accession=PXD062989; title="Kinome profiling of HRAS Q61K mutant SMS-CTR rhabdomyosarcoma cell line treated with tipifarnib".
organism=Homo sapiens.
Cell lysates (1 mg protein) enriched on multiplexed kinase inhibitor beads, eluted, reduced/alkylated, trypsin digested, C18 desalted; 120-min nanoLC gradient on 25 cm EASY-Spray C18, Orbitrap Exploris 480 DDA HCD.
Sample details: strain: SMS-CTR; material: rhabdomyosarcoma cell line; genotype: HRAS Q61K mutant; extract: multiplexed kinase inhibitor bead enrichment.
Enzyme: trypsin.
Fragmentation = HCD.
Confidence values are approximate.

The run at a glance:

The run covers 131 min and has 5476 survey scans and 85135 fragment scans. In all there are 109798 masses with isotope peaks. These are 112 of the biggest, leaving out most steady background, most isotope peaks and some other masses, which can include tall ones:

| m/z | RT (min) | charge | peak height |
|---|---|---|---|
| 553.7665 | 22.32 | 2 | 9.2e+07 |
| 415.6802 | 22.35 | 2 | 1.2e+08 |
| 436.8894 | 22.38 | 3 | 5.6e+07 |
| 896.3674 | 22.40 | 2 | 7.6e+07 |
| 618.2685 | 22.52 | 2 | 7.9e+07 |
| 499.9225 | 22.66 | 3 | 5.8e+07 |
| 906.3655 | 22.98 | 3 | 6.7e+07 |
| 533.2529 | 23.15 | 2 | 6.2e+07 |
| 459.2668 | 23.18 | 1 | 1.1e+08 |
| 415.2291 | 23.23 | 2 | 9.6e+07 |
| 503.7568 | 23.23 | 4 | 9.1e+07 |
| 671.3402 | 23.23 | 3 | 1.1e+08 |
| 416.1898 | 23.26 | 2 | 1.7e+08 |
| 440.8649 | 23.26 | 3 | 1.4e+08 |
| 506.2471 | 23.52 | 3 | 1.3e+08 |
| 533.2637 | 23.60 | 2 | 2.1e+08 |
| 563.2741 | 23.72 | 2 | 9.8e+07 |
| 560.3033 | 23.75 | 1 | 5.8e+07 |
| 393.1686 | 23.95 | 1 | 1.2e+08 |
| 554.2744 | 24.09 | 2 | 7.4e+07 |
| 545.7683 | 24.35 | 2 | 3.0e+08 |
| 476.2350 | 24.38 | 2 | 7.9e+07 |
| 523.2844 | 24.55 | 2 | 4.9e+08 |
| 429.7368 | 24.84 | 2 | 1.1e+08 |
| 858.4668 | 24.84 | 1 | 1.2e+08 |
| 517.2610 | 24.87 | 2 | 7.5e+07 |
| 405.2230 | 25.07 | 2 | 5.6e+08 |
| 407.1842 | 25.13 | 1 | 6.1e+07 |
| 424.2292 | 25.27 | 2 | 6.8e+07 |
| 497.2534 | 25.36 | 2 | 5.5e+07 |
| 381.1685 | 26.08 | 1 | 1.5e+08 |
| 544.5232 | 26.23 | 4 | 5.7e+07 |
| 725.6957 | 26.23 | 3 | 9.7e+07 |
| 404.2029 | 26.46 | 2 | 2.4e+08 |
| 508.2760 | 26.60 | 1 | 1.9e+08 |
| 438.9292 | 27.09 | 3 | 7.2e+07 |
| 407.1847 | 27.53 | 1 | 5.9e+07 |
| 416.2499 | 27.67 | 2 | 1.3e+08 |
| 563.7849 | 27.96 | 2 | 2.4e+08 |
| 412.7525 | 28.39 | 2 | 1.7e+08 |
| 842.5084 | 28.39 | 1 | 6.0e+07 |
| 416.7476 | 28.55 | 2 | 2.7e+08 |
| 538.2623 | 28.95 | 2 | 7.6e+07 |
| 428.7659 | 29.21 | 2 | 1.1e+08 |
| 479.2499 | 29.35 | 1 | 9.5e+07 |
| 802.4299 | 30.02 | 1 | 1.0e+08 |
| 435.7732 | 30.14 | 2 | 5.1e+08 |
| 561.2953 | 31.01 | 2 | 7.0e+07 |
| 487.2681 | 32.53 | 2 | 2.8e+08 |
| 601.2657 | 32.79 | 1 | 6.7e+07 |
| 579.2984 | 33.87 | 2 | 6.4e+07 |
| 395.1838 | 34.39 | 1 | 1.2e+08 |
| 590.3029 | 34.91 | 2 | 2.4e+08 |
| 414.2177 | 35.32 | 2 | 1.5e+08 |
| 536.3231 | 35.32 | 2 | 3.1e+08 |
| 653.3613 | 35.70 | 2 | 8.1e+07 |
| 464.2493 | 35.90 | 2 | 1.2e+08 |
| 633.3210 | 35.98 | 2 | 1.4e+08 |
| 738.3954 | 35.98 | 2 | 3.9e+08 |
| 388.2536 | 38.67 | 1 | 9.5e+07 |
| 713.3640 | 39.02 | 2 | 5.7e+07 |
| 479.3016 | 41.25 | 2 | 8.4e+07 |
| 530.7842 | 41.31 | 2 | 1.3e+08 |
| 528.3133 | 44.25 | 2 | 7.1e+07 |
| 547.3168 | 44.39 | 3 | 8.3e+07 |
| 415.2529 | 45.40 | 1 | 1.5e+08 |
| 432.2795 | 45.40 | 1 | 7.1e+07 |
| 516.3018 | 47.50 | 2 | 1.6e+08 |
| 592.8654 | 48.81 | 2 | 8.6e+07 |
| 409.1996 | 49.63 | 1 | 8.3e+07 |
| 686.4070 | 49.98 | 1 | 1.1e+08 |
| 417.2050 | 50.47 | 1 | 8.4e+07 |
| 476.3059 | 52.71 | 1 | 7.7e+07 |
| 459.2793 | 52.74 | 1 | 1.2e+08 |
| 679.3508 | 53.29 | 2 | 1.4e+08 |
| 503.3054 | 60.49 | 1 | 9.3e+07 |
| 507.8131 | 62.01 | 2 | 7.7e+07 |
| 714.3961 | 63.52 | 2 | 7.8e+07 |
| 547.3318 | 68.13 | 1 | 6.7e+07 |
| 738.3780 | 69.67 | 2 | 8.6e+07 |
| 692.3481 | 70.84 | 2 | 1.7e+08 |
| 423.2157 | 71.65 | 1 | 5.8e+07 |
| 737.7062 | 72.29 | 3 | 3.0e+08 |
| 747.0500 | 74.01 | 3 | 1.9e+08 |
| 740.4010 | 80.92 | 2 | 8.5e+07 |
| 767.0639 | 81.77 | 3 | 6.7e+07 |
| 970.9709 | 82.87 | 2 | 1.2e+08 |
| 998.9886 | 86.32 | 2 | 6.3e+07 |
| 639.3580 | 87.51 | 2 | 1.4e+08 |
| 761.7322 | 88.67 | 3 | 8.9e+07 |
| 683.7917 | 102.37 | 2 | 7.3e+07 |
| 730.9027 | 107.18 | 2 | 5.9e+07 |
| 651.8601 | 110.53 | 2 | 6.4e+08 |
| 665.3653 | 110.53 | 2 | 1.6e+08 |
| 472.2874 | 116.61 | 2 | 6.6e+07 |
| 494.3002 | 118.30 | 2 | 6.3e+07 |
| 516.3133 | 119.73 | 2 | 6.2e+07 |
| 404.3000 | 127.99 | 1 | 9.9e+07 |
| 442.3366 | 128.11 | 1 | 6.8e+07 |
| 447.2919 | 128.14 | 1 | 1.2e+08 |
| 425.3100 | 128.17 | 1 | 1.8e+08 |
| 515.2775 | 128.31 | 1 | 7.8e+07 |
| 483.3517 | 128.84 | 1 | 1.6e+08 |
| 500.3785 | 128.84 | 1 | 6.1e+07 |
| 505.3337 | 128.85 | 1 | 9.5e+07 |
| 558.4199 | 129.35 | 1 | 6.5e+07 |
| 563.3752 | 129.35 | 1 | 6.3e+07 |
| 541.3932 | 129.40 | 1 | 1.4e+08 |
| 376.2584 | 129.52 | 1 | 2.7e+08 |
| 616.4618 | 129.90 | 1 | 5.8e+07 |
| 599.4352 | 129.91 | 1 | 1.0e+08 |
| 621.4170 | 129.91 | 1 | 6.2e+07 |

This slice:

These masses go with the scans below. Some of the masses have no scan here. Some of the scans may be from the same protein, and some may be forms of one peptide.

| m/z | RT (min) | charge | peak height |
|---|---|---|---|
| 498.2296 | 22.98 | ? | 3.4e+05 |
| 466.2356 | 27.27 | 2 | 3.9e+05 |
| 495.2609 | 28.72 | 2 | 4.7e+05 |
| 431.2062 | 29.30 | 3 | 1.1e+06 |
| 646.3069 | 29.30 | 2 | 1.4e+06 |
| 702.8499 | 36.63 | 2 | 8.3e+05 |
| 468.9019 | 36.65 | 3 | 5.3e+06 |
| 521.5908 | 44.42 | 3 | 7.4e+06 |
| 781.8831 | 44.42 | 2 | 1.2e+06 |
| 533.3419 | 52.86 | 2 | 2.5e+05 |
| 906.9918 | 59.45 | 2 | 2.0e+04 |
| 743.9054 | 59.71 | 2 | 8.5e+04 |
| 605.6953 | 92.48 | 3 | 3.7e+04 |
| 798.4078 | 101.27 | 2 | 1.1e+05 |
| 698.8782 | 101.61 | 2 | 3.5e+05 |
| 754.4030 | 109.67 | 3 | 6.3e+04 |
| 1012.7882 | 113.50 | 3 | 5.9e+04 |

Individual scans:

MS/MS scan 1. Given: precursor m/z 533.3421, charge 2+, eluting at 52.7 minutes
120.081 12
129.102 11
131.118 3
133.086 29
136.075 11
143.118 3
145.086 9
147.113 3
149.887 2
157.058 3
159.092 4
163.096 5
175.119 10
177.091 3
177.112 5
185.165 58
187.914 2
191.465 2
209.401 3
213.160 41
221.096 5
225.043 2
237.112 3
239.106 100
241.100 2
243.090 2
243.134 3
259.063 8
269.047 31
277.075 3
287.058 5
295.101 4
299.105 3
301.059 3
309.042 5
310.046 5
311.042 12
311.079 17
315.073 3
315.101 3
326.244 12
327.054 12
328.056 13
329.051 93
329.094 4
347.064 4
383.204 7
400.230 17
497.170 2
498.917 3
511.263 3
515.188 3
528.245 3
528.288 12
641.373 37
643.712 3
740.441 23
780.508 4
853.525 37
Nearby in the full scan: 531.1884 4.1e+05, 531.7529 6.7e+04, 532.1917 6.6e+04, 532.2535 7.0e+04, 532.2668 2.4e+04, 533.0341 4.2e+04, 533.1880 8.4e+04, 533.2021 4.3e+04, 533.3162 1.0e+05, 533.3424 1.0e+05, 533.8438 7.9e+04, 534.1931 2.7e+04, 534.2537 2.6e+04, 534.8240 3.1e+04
Sequences that fit:
1) LVLVLQPQR, 99%
Source protein: Oxidized purine nucleoside triphosphate hydrolase (NUDT1, P36639)
Assignments: 185.165 [a2], 213.160 [b2], 853.525 [y7], 641.373 [y5], 740.441 [y6], 400.230 [y3], 528.288 [y4], 326.244 [b3], 175.119 [y1], 383.204 [y3-NH3], 511.263 [y4-NH3]

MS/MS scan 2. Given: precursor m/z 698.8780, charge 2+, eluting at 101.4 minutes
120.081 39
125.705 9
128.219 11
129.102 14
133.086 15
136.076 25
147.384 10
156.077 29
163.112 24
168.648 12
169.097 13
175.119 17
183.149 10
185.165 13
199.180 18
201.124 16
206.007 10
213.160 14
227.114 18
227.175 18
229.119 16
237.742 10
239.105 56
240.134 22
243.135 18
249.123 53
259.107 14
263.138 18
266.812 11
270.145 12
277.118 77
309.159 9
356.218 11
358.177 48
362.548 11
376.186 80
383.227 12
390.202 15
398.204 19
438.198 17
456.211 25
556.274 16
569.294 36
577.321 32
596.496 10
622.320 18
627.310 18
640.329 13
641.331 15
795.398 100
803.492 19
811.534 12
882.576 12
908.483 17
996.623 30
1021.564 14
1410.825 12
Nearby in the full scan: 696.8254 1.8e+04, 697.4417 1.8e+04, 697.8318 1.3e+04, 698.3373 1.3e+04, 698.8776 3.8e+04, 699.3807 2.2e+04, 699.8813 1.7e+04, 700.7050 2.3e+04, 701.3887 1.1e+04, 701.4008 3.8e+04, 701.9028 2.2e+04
Sequences that fit:
1) EFVLLPAASELAH, 99%
Source protein: Serine/threonine-protein kinase D2 (PRKD2, Q9BZL6)
Assignments: 795.398 [y8], 376.186 [b3], 277.118 [b2], 249.123 [a2], 358.177 [b3-H2O], 120.081 [Imm-F], 569.294 [int PAASEL], 156.077 [y1], 456.211 [int PAASE], 240.134 [int PAA], 398.204 [y8(2+)], 243.135 [int EL], 199.180 [int LL-CO], 227.175 [int LL], 627.310 [y6], 227.114 [y2], 908.483 [y9], 556.274 [y5], 1021.564 [y10], 213.160 [int VL], 259.107 [b2-H2O], 169.097 [int PA], 185.165 [int VL-CO]

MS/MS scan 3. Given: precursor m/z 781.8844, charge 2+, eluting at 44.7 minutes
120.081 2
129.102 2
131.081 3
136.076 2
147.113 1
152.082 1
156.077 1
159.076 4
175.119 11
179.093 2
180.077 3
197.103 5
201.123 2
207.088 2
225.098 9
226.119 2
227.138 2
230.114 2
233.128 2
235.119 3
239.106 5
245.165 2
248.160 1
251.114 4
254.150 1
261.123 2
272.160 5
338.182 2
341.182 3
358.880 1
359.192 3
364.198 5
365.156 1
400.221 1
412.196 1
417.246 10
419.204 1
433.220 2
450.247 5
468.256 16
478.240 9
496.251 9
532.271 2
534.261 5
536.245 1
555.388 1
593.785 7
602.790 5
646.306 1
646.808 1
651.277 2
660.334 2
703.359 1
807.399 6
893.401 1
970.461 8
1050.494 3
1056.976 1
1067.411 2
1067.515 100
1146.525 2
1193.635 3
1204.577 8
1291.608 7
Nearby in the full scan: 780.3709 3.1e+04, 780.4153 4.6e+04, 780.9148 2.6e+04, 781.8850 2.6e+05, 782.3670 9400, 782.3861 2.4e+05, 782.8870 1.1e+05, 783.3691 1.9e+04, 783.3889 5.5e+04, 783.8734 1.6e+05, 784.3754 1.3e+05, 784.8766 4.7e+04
Sequences that fit:
1) SALSHPYFQDLER, 99%
Source protein: Cyclin-dependent kinase 6 (CDK6, Q00534)
Assignments: 1067.515 [y8], 468.256 [a5], 175.119 [y1], 417.246 [y3], 496.251 [b5], 478.240 [b5-H2O], 225.098 [int SH], 1204.577 [y9], 970.461 [y7], 593.785 [y9-H2O(2+)], 1291.608 [y10], 807.399 [y6], 534.261 [y8(2+)], 602.790 [y9(2+)], 197.103 [int SH-CO], 272.160 [b3], 159.076 [b2], 1050.494 [y8-NH3], 341.182 [b4-H2O], 131.081 [a2], 359.192 [b4], 235.119 [int HP], 207.088 [int SH-H2O], 136.076 [Imm-Y], 233.128 [int PY-CO], 261.123 [int PY], 338.182 [int LSH], 532.271 [y4], 651.277 [int PYFQD], 660.334 [y5], 201.123 [int LS], 120.081 [Imm-F], 1146.525 [b10], 646.808 [y10(2+) iso1], 646.306 [y10(2+)], 254.150 [b3-H2O], 400.221 [y3-NH3]

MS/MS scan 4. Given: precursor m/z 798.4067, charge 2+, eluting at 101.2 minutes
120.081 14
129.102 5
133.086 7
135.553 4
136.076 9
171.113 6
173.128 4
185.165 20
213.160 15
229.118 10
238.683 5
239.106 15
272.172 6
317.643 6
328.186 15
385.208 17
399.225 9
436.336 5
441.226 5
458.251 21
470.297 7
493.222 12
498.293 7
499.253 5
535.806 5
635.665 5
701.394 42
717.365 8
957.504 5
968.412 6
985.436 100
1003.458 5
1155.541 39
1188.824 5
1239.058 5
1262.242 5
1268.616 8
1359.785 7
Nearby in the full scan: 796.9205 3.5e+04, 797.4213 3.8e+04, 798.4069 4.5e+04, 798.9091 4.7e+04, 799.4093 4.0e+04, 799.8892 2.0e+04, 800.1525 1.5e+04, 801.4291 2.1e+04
Sequences that fit:
1) LDVIGLPGEEDWPR, 99%
Source protein: Cyclin-dependent kinase 6 (CDK6, Q00534)
Assignments: 985.436 [y8], 1155.541 [y10], 458.251 [y3], 185.165 [int VI-CO], 385.208 [int DVIG], 213.160 [int VI], 328.186 [b3], 493.222 [y8(2+)], 229.118 [b2], 1268.616 [y11], 498.293 [b5], 470.297 [a5], 272.172 [y2], 968.412 [y8-NH3], 171.113 [int IG], 441.226 [y3-NH3]

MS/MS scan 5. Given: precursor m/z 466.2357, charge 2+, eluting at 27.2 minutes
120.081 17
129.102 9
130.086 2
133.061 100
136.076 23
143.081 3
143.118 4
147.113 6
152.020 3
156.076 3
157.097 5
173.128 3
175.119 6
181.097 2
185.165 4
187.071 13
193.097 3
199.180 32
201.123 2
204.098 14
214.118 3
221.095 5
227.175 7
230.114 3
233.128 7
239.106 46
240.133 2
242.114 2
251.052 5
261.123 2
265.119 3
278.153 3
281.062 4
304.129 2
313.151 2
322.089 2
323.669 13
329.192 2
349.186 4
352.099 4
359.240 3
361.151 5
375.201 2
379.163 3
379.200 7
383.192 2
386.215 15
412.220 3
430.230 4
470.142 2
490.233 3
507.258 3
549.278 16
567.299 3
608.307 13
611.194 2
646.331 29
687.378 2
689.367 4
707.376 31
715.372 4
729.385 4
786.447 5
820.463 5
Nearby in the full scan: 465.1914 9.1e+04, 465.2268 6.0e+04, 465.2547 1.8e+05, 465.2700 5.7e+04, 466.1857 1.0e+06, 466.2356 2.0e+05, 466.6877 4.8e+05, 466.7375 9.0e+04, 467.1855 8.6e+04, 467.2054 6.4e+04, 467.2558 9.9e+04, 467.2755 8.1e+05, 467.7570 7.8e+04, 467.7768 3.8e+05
Sequences that fit:
1) GDLPYGPGR, 99%
Source protein: Growth arrest-specific protein 1 (GAS1, P54826)
Assignments: 646.331 [y6], 136.076 [Imm-Y], 549.278 [y5], 386.215 [y4], 323.669 [y6(2+)], 175.119 [y1], 383.192 [b4], 329.192 [y3]

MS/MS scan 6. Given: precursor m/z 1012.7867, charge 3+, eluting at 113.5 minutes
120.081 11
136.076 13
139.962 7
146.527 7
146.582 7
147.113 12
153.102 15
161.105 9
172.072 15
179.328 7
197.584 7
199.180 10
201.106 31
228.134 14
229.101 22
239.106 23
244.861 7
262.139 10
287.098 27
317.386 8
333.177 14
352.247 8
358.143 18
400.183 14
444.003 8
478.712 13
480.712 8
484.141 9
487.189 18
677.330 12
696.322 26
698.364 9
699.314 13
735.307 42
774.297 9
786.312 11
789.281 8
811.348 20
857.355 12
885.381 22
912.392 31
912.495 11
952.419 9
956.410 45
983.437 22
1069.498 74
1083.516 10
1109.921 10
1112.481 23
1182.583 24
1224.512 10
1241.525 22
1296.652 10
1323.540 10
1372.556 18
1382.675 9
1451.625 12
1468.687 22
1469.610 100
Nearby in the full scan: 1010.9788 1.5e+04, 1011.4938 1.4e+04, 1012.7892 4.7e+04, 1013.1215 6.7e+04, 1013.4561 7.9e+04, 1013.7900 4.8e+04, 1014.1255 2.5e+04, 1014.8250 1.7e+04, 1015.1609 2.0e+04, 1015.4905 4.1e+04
Sequences that fit:
1) VPNDC(+57.02)LGEALINGDVPMEEATDFSEADK, 98%
Source protein: Serine/threonine-protein kinase D2 (PRKD2, Q9BZL6)
Assignments: 1469.610 [y13], 1069.498 [b10], 956.410 [b9], 735.307 [y13(2+)], 912.392 [y8], 201.106 [int PM-CO], 287.098 [int NGD], 696.322 [y6], 1182.583 [b11], 1112.481 [y10], 885.381 [b8], 983.437 [y9], 229.101 [int PM], 1468.687 [b14], 1241.525 [y11], 811.348 [y7], 1372.556 [y12], 358.143 [int PME], 487.189 [int PMEE], 172.072 [int NG], 228.134 [int IN], 400.183 [int INGD], 333.177 [y3], 699.314 [b6], 147.113 [y1], 1451.625 [b14-NH3], 120.081 [Imm-F], 262.139 [y2]

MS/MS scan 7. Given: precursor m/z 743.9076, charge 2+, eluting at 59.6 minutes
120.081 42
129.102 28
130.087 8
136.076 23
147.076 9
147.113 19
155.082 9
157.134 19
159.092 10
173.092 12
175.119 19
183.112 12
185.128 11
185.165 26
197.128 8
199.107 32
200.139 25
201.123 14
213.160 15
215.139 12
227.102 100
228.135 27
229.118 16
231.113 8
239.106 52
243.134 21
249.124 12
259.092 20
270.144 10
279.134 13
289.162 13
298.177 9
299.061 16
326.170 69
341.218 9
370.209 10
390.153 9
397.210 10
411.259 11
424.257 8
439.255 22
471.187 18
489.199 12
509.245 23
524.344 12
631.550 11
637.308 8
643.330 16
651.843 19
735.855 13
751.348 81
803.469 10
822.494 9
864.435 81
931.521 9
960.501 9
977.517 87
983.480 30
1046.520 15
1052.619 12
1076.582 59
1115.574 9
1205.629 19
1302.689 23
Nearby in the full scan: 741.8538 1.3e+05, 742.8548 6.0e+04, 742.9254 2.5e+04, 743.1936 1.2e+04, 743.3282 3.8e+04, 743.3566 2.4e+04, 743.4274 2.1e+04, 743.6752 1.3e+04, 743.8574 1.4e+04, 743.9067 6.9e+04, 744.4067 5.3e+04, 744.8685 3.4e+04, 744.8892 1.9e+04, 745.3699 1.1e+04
Sequences that fit:
1) LAPEVLLNQGYNR, 99%
Source protein: Serine/threonine-protein kinase D2 (PRKD2, Q9BZL6)
Assignments: 977.517 [y8], 751.348 [y6], 864.435 [y7], 326.170 [int PEV], 1076.582 [y9], 509.245 [y4], 136.076 [Imm-Y], 1302.689 [y11], 439.255 [int PEVL], 1205.629 [y10], 651.843 [y11(2+)], 175.119 [y1], 157.134 [a2], 643.330 [y11-NH3(2+)], 289.162 [y2], 185.128 [b2], 397.210 [int APEV], 341.218 [int LLN], 637.308 [y5]

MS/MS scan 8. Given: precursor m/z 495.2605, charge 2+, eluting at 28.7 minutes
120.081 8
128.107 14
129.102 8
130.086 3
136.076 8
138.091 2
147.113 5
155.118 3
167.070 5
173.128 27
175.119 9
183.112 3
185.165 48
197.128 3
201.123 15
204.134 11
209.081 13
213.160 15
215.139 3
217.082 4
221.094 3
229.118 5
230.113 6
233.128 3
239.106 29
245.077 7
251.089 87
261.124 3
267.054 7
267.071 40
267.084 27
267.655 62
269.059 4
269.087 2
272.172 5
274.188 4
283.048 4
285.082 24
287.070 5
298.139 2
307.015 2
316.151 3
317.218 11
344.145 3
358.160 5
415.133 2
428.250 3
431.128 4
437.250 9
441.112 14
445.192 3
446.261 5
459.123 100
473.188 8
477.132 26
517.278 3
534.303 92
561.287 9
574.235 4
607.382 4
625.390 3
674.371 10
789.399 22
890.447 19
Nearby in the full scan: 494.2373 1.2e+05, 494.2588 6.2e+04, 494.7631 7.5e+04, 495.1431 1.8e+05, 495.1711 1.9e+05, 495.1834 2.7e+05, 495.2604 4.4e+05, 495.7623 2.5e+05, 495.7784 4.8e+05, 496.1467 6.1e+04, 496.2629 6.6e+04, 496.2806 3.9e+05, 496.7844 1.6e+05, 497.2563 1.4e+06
Sequences that fit:
1) VTDIDELGK, 99%
Source protein: Cyclin-dependent kinase 6 (CDK6, Q00534)
Assignments: 173.128 [a2], 789.399 [y7], 890.447 [y8], 201.123 [b2], 317.218 [y3], 204.134 [y2], 674.371 [y6], 561.287 [y5], 129.102 [y1-H2O], 446.261 [y4], 147.113 [y1], 183.112 [b2-H2O], 316.151 [b3], 428.250 [y4-H2O], 130.086 [y1-NH3], 298.139 [b3-H2O]

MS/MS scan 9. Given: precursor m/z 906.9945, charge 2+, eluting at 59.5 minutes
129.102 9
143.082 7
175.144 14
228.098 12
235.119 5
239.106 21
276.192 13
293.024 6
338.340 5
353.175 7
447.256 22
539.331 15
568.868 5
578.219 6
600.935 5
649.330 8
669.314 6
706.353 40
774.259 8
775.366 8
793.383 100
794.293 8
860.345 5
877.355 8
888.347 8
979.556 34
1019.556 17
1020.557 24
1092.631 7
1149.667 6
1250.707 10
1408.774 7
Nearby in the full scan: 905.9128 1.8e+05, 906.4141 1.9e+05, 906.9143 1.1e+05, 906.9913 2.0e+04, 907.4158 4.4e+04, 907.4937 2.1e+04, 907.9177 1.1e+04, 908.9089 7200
Sequences that fit:
1) TTTTSATGLPTLEPAPVR, 90%
Source protein: cGMP-inhibited 3',5'-cyclic phosphodiesterase 3A (PDE3A, Q14432)
Assignments: 979.556 [y9], 539.331 [y5], 1250.707 [y12], 1408.774 [y14], 1092.631 [y10], 1149.667 [y11]

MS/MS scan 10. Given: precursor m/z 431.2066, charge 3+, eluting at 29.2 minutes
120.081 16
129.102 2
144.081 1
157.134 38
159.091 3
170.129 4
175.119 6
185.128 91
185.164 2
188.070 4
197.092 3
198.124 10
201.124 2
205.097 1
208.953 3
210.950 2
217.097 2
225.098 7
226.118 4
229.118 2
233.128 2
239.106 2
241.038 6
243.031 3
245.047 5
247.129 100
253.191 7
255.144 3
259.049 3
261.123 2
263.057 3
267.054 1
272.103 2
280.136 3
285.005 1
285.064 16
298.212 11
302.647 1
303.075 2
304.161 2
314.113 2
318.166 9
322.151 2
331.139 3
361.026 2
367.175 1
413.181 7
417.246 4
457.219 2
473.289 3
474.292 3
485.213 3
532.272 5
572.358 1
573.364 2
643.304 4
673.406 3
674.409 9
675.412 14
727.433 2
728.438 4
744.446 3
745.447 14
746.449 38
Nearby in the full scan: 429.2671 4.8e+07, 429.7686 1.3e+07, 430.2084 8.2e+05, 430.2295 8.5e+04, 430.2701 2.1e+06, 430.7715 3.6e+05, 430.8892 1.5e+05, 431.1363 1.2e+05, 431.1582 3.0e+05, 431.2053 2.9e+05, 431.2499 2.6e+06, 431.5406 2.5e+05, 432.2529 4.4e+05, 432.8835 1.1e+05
Compared with scan 3, the neutral mass is about 271.16 Da lighter. Recurring here: scan 3's y1, y3 and y4. Moved by the same mass: that scan's b5 to 225.098 (b2 here).
Sequences that fit:
1) SHPYFQDLER, 90%
Source protein: Cyclin-dependent kinase 6 (CDK6, Q00534)
Assignments: 120.081 [Imm-F], 225.098 [b2], 175.119 [y1], 532.272 [y4], 643.304 [y5-NH3], 417.246 [y3], 485.213 [b4], 304.161 [y2], 457.219 [a4], 322.151 [b3]

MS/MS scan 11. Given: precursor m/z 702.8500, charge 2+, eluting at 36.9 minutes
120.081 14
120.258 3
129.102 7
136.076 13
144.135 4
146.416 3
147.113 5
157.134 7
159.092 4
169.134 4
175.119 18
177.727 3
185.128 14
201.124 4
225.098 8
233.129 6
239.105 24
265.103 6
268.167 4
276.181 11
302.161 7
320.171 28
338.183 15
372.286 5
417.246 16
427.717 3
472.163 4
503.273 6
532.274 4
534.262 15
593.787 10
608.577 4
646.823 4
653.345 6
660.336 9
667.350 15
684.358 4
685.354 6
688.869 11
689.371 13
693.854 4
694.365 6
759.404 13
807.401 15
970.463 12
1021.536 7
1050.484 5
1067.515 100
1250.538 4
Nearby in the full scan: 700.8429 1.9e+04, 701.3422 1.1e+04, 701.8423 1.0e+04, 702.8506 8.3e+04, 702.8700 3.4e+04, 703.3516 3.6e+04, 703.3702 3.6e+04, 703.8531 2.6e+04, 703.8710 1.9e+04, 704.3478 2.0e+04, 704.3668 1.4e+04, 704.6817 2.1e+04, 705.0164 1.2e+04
Relative to scan 10, this peptide measures about 113.09 Da heavier. Shared peaks include that scan's y1, y3 and y4. Moved by the same mass: scan 10's b2 to 338.183 (b3 here).
Sequences that fit:
1) LSHPYFQDLER, 99%
Source protein: Cyclin-dependent kinase 6 (CDK6, Q00534)
Assignments: 1067.515 [y8], 320.171 [b3-H2O], 175.119 [y1], 417.246 [y3], 534.262 [y8(2+)], 338.183 [b3], 807.401 [y6], 120.081 [Imm-F], 136.076 [Imm-Y], 970.463 [y7], 593.787 [y9-H2O(2+)], 660.336 [y5], 225.098 [int SH], 1050.484 [y8-NH3], 201.124 [b2], 532.274 [y4]

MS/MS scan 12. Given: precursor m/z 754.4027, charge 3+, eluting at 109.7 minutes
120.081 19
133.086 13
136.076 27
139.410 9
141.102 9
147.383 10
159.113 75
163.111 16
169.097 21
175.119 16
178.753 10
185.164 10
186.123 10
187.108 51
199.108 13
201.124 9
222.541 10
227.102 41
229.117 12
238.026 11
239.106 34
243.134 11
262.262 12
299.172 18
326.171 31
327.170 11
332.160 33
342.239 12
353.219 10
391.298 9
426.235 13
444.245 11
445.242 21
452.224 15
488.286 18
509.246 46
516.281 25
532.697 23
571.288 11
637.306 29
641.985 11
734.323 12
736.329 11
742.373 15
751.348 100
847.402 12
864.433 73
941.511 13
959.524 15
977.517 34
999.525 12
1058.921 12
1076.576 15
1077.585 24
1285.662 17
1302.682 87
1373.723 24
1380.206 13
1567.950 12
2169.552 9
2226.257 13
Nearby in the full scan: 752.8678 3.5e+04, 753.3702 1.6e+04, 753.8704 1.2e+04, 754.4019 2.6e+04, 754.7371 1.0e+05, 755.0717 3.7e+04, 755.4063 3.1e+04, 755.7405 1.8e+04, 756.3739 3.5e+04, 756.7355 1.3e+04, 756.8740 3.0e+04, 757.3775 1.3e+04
Compared with scan 7, the neutral mass is about 774.39 Da heavier. Shared peaks include scan 7's y1, y4, y5, y6, y7, y8, y9 and y11. Shifted by that mass: that scan's b2 to 959.524 (b10 here).
Sequences that fit:
1) SVVGTPAYLAPEVLLNQGYNR, 99%
Source protein: Serine/threonine-protein kinase D2 (PRKD2, Q9BZL6)
Assignments: 751.348 [y6], 1302.682 [y11], 159.113 [a2], 864.433 [y7], 187.108 [b2], 509.246 [y4], 227.102 [int PE], 977.517 [y8], 332.160 [int PAY], 326.171 [int PEV], 637.306 [y5], 136.076 [Imm-Y], 516.281 [int PAYLA], 1373.723 [y12], 445.242 [int PAYL], 169.097 [b2-H2O], 1285.662 [y11-NH3], 175.119 [y1], 959.524 [b10], 1076.576 [y9], 452.224 [y3], 426.235 [b5-H2O], 941.511 [b10-H2O], 199.108 [int TP], 847.402 [y7-NH3], 734.323 [y6-NH3], 229.117 [int EV], 444.245 [b5], 201.124 [int EV-CO]

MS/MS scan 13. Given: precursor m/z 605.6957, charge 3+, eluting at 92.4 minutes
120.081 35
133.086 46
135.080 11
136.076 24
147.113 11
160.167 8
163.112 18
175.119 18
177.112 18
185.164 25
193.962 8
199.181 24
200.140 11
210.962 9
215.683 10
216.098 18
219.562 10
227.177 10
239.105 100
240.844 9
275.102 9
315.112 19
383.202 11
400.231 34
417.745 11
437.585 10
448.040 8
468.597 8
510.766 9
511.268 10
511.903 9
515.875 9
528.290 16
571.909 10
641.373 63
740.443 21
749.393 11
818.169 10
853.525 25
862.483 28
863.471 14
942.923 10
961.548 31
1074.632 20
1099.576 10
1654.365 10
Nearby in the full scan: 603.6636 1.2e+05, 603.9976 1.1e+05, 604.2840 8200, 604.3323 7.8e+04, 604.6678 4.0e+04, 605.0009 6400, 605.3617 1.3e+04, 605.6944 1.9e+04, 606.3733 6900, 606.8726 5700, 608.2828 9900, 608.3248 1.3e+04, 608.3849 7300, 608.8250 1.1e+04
Sequences that fit:
1) GASRLYTLVLVLQPQR as its M+1 isotope, 99%
Source protein: Oxidized purine nucleoside triphosphate hydrolase (NUDT1, P36639)
Assignments: 641.373 [y5], 400.231 [y3], 961.548 [b9], 862.483 [b8], 853.525 [y7], 136.076 [Imm-Y], 740.443 [y6], 1074.632 [b10], 216.098 [b3], 175.119 [y1], 528.290 [y4], 749.393 [b7], 383.202 [y3-NH3], 511.268 [y4-NH3]

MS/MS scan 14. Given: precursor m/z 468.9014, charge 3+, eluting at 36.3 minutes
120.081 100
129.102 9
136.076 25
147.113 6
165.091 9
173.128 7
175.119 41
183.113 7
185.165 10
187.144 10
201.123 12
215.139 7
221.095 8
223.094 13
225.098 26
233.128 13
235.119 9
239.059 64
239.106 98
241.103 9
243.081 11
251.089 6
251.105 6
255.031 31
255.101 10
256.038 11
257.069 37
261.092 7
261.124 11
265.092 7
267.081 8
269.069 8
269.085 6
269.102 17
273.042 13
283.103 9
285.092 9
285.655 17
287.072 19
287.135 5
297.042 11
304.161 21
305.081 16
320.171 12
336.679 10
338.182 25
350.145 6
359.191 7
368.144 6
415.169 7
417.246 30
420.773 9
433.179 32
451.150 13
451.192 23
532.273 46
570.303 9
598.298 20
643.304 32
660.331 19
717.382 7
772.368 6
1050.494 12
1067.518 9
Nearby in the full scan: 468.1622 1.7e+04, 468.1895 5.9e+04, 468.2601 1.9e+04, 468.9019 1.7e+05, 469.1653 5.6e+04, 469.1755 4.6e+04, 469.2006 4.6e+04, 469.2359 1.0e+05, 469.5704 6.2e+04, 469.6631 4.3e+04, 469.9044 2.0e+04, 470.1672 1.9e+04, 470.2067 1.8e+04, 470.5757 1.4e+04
The same neutral mass as scan 11, at another charge. The peaks in common include that scan's b2, b3, y1, y3, y4, y5 and y8.
Sequences that fit:
1) LSHPYFQDLER, 99%
Source protein: Cyclin-dependent kinase 6 (CDK6, Q00534)
Assignments: 120.081 [Imm-F], 532.273 [y4], 175.119 [y1], 643.304 [y5-NH3], 417.246 [y3], 136.076 [Imm-Y], 338.182 [b3], 304.161 [y2], 598.298 [b5], 660.331 [y5], 1050.494 [y8-NH3], 320.171 [b3-H2O], 201.123 [b2], 570.303 [a5], 1067.518 [y8], 173.128 [a2], 183.113 [b2-H2O], 287.135 [y2-NH3]

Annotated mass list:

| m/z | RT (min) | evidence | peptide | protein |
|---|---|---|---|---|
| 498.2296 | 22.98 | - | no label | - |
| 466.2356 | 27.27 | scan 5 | GDLPYGPGR | GAS1 |
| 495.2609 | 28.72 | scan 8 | VTDIDELGK | CDK6 |
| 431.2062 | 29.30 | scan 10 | SHPYFQDLER | CDK6 |
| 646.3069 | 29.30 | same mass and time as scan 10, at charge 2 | SHPYFQDLER | CDK6 |
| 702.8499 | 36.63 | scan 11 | LSHPYFQDLER | CDK6 |
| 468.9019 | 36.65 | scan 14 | LSHPYFQDLER | CDK6 |
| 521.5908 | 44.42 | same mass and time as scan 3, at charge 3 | SALSHPYFQDLER | CDK6 |
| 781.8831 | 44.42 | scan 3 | SALSHPYFQDLER | CDK6 |
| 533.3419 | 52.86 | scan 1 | LVLVLQPQR | NUDT1 |
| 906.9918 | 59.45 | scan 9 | TTTTSATGLPTLEPAPVR | PDE3A |
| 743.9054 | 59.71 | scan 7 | LAPEVLLNQGYNR | PRKD2 |
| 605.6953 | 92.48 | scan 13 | GASRLYTLVLVLQPQR as its M+1 isotope | NUDT1 |
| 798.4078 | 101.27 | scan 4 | LDVIGLPGEEDWPR | CDK6 |
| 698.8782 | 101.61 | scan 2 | EFVLLPAASELAH | PRKD2 |
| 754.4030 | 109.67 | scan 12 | SVVGTPAYLAPEVLLNQGYNR | PRKD2 |
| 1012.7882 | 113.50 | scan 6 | VPNDC(+57.02)LGEALINGDVPMEEATDFSEADK | PRKD2 |

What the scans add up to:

- Scans 1 and 13: 2 peptides of Oxidized purine nucleoside triphosphate hydrolase (NUDT1, P36639). These scans cover residues 2-17 of its 156 residues.
- Scans 2, 6, 7 and 12: 4 peptides of Serine/threonine-protein kinase D2 (PRKD2, Q9BZL6). These scans cover residues 56-68, 310-337 and 710-730 of its 878 residues.
- Scans 3, 4, 8, 10, 11 and 14: 5 peptides of Cyclin-dependent kinase 6 (CDK6, Q00534). These scans cover residues 232-245, 266-274 and 293-305 of its 326 residues.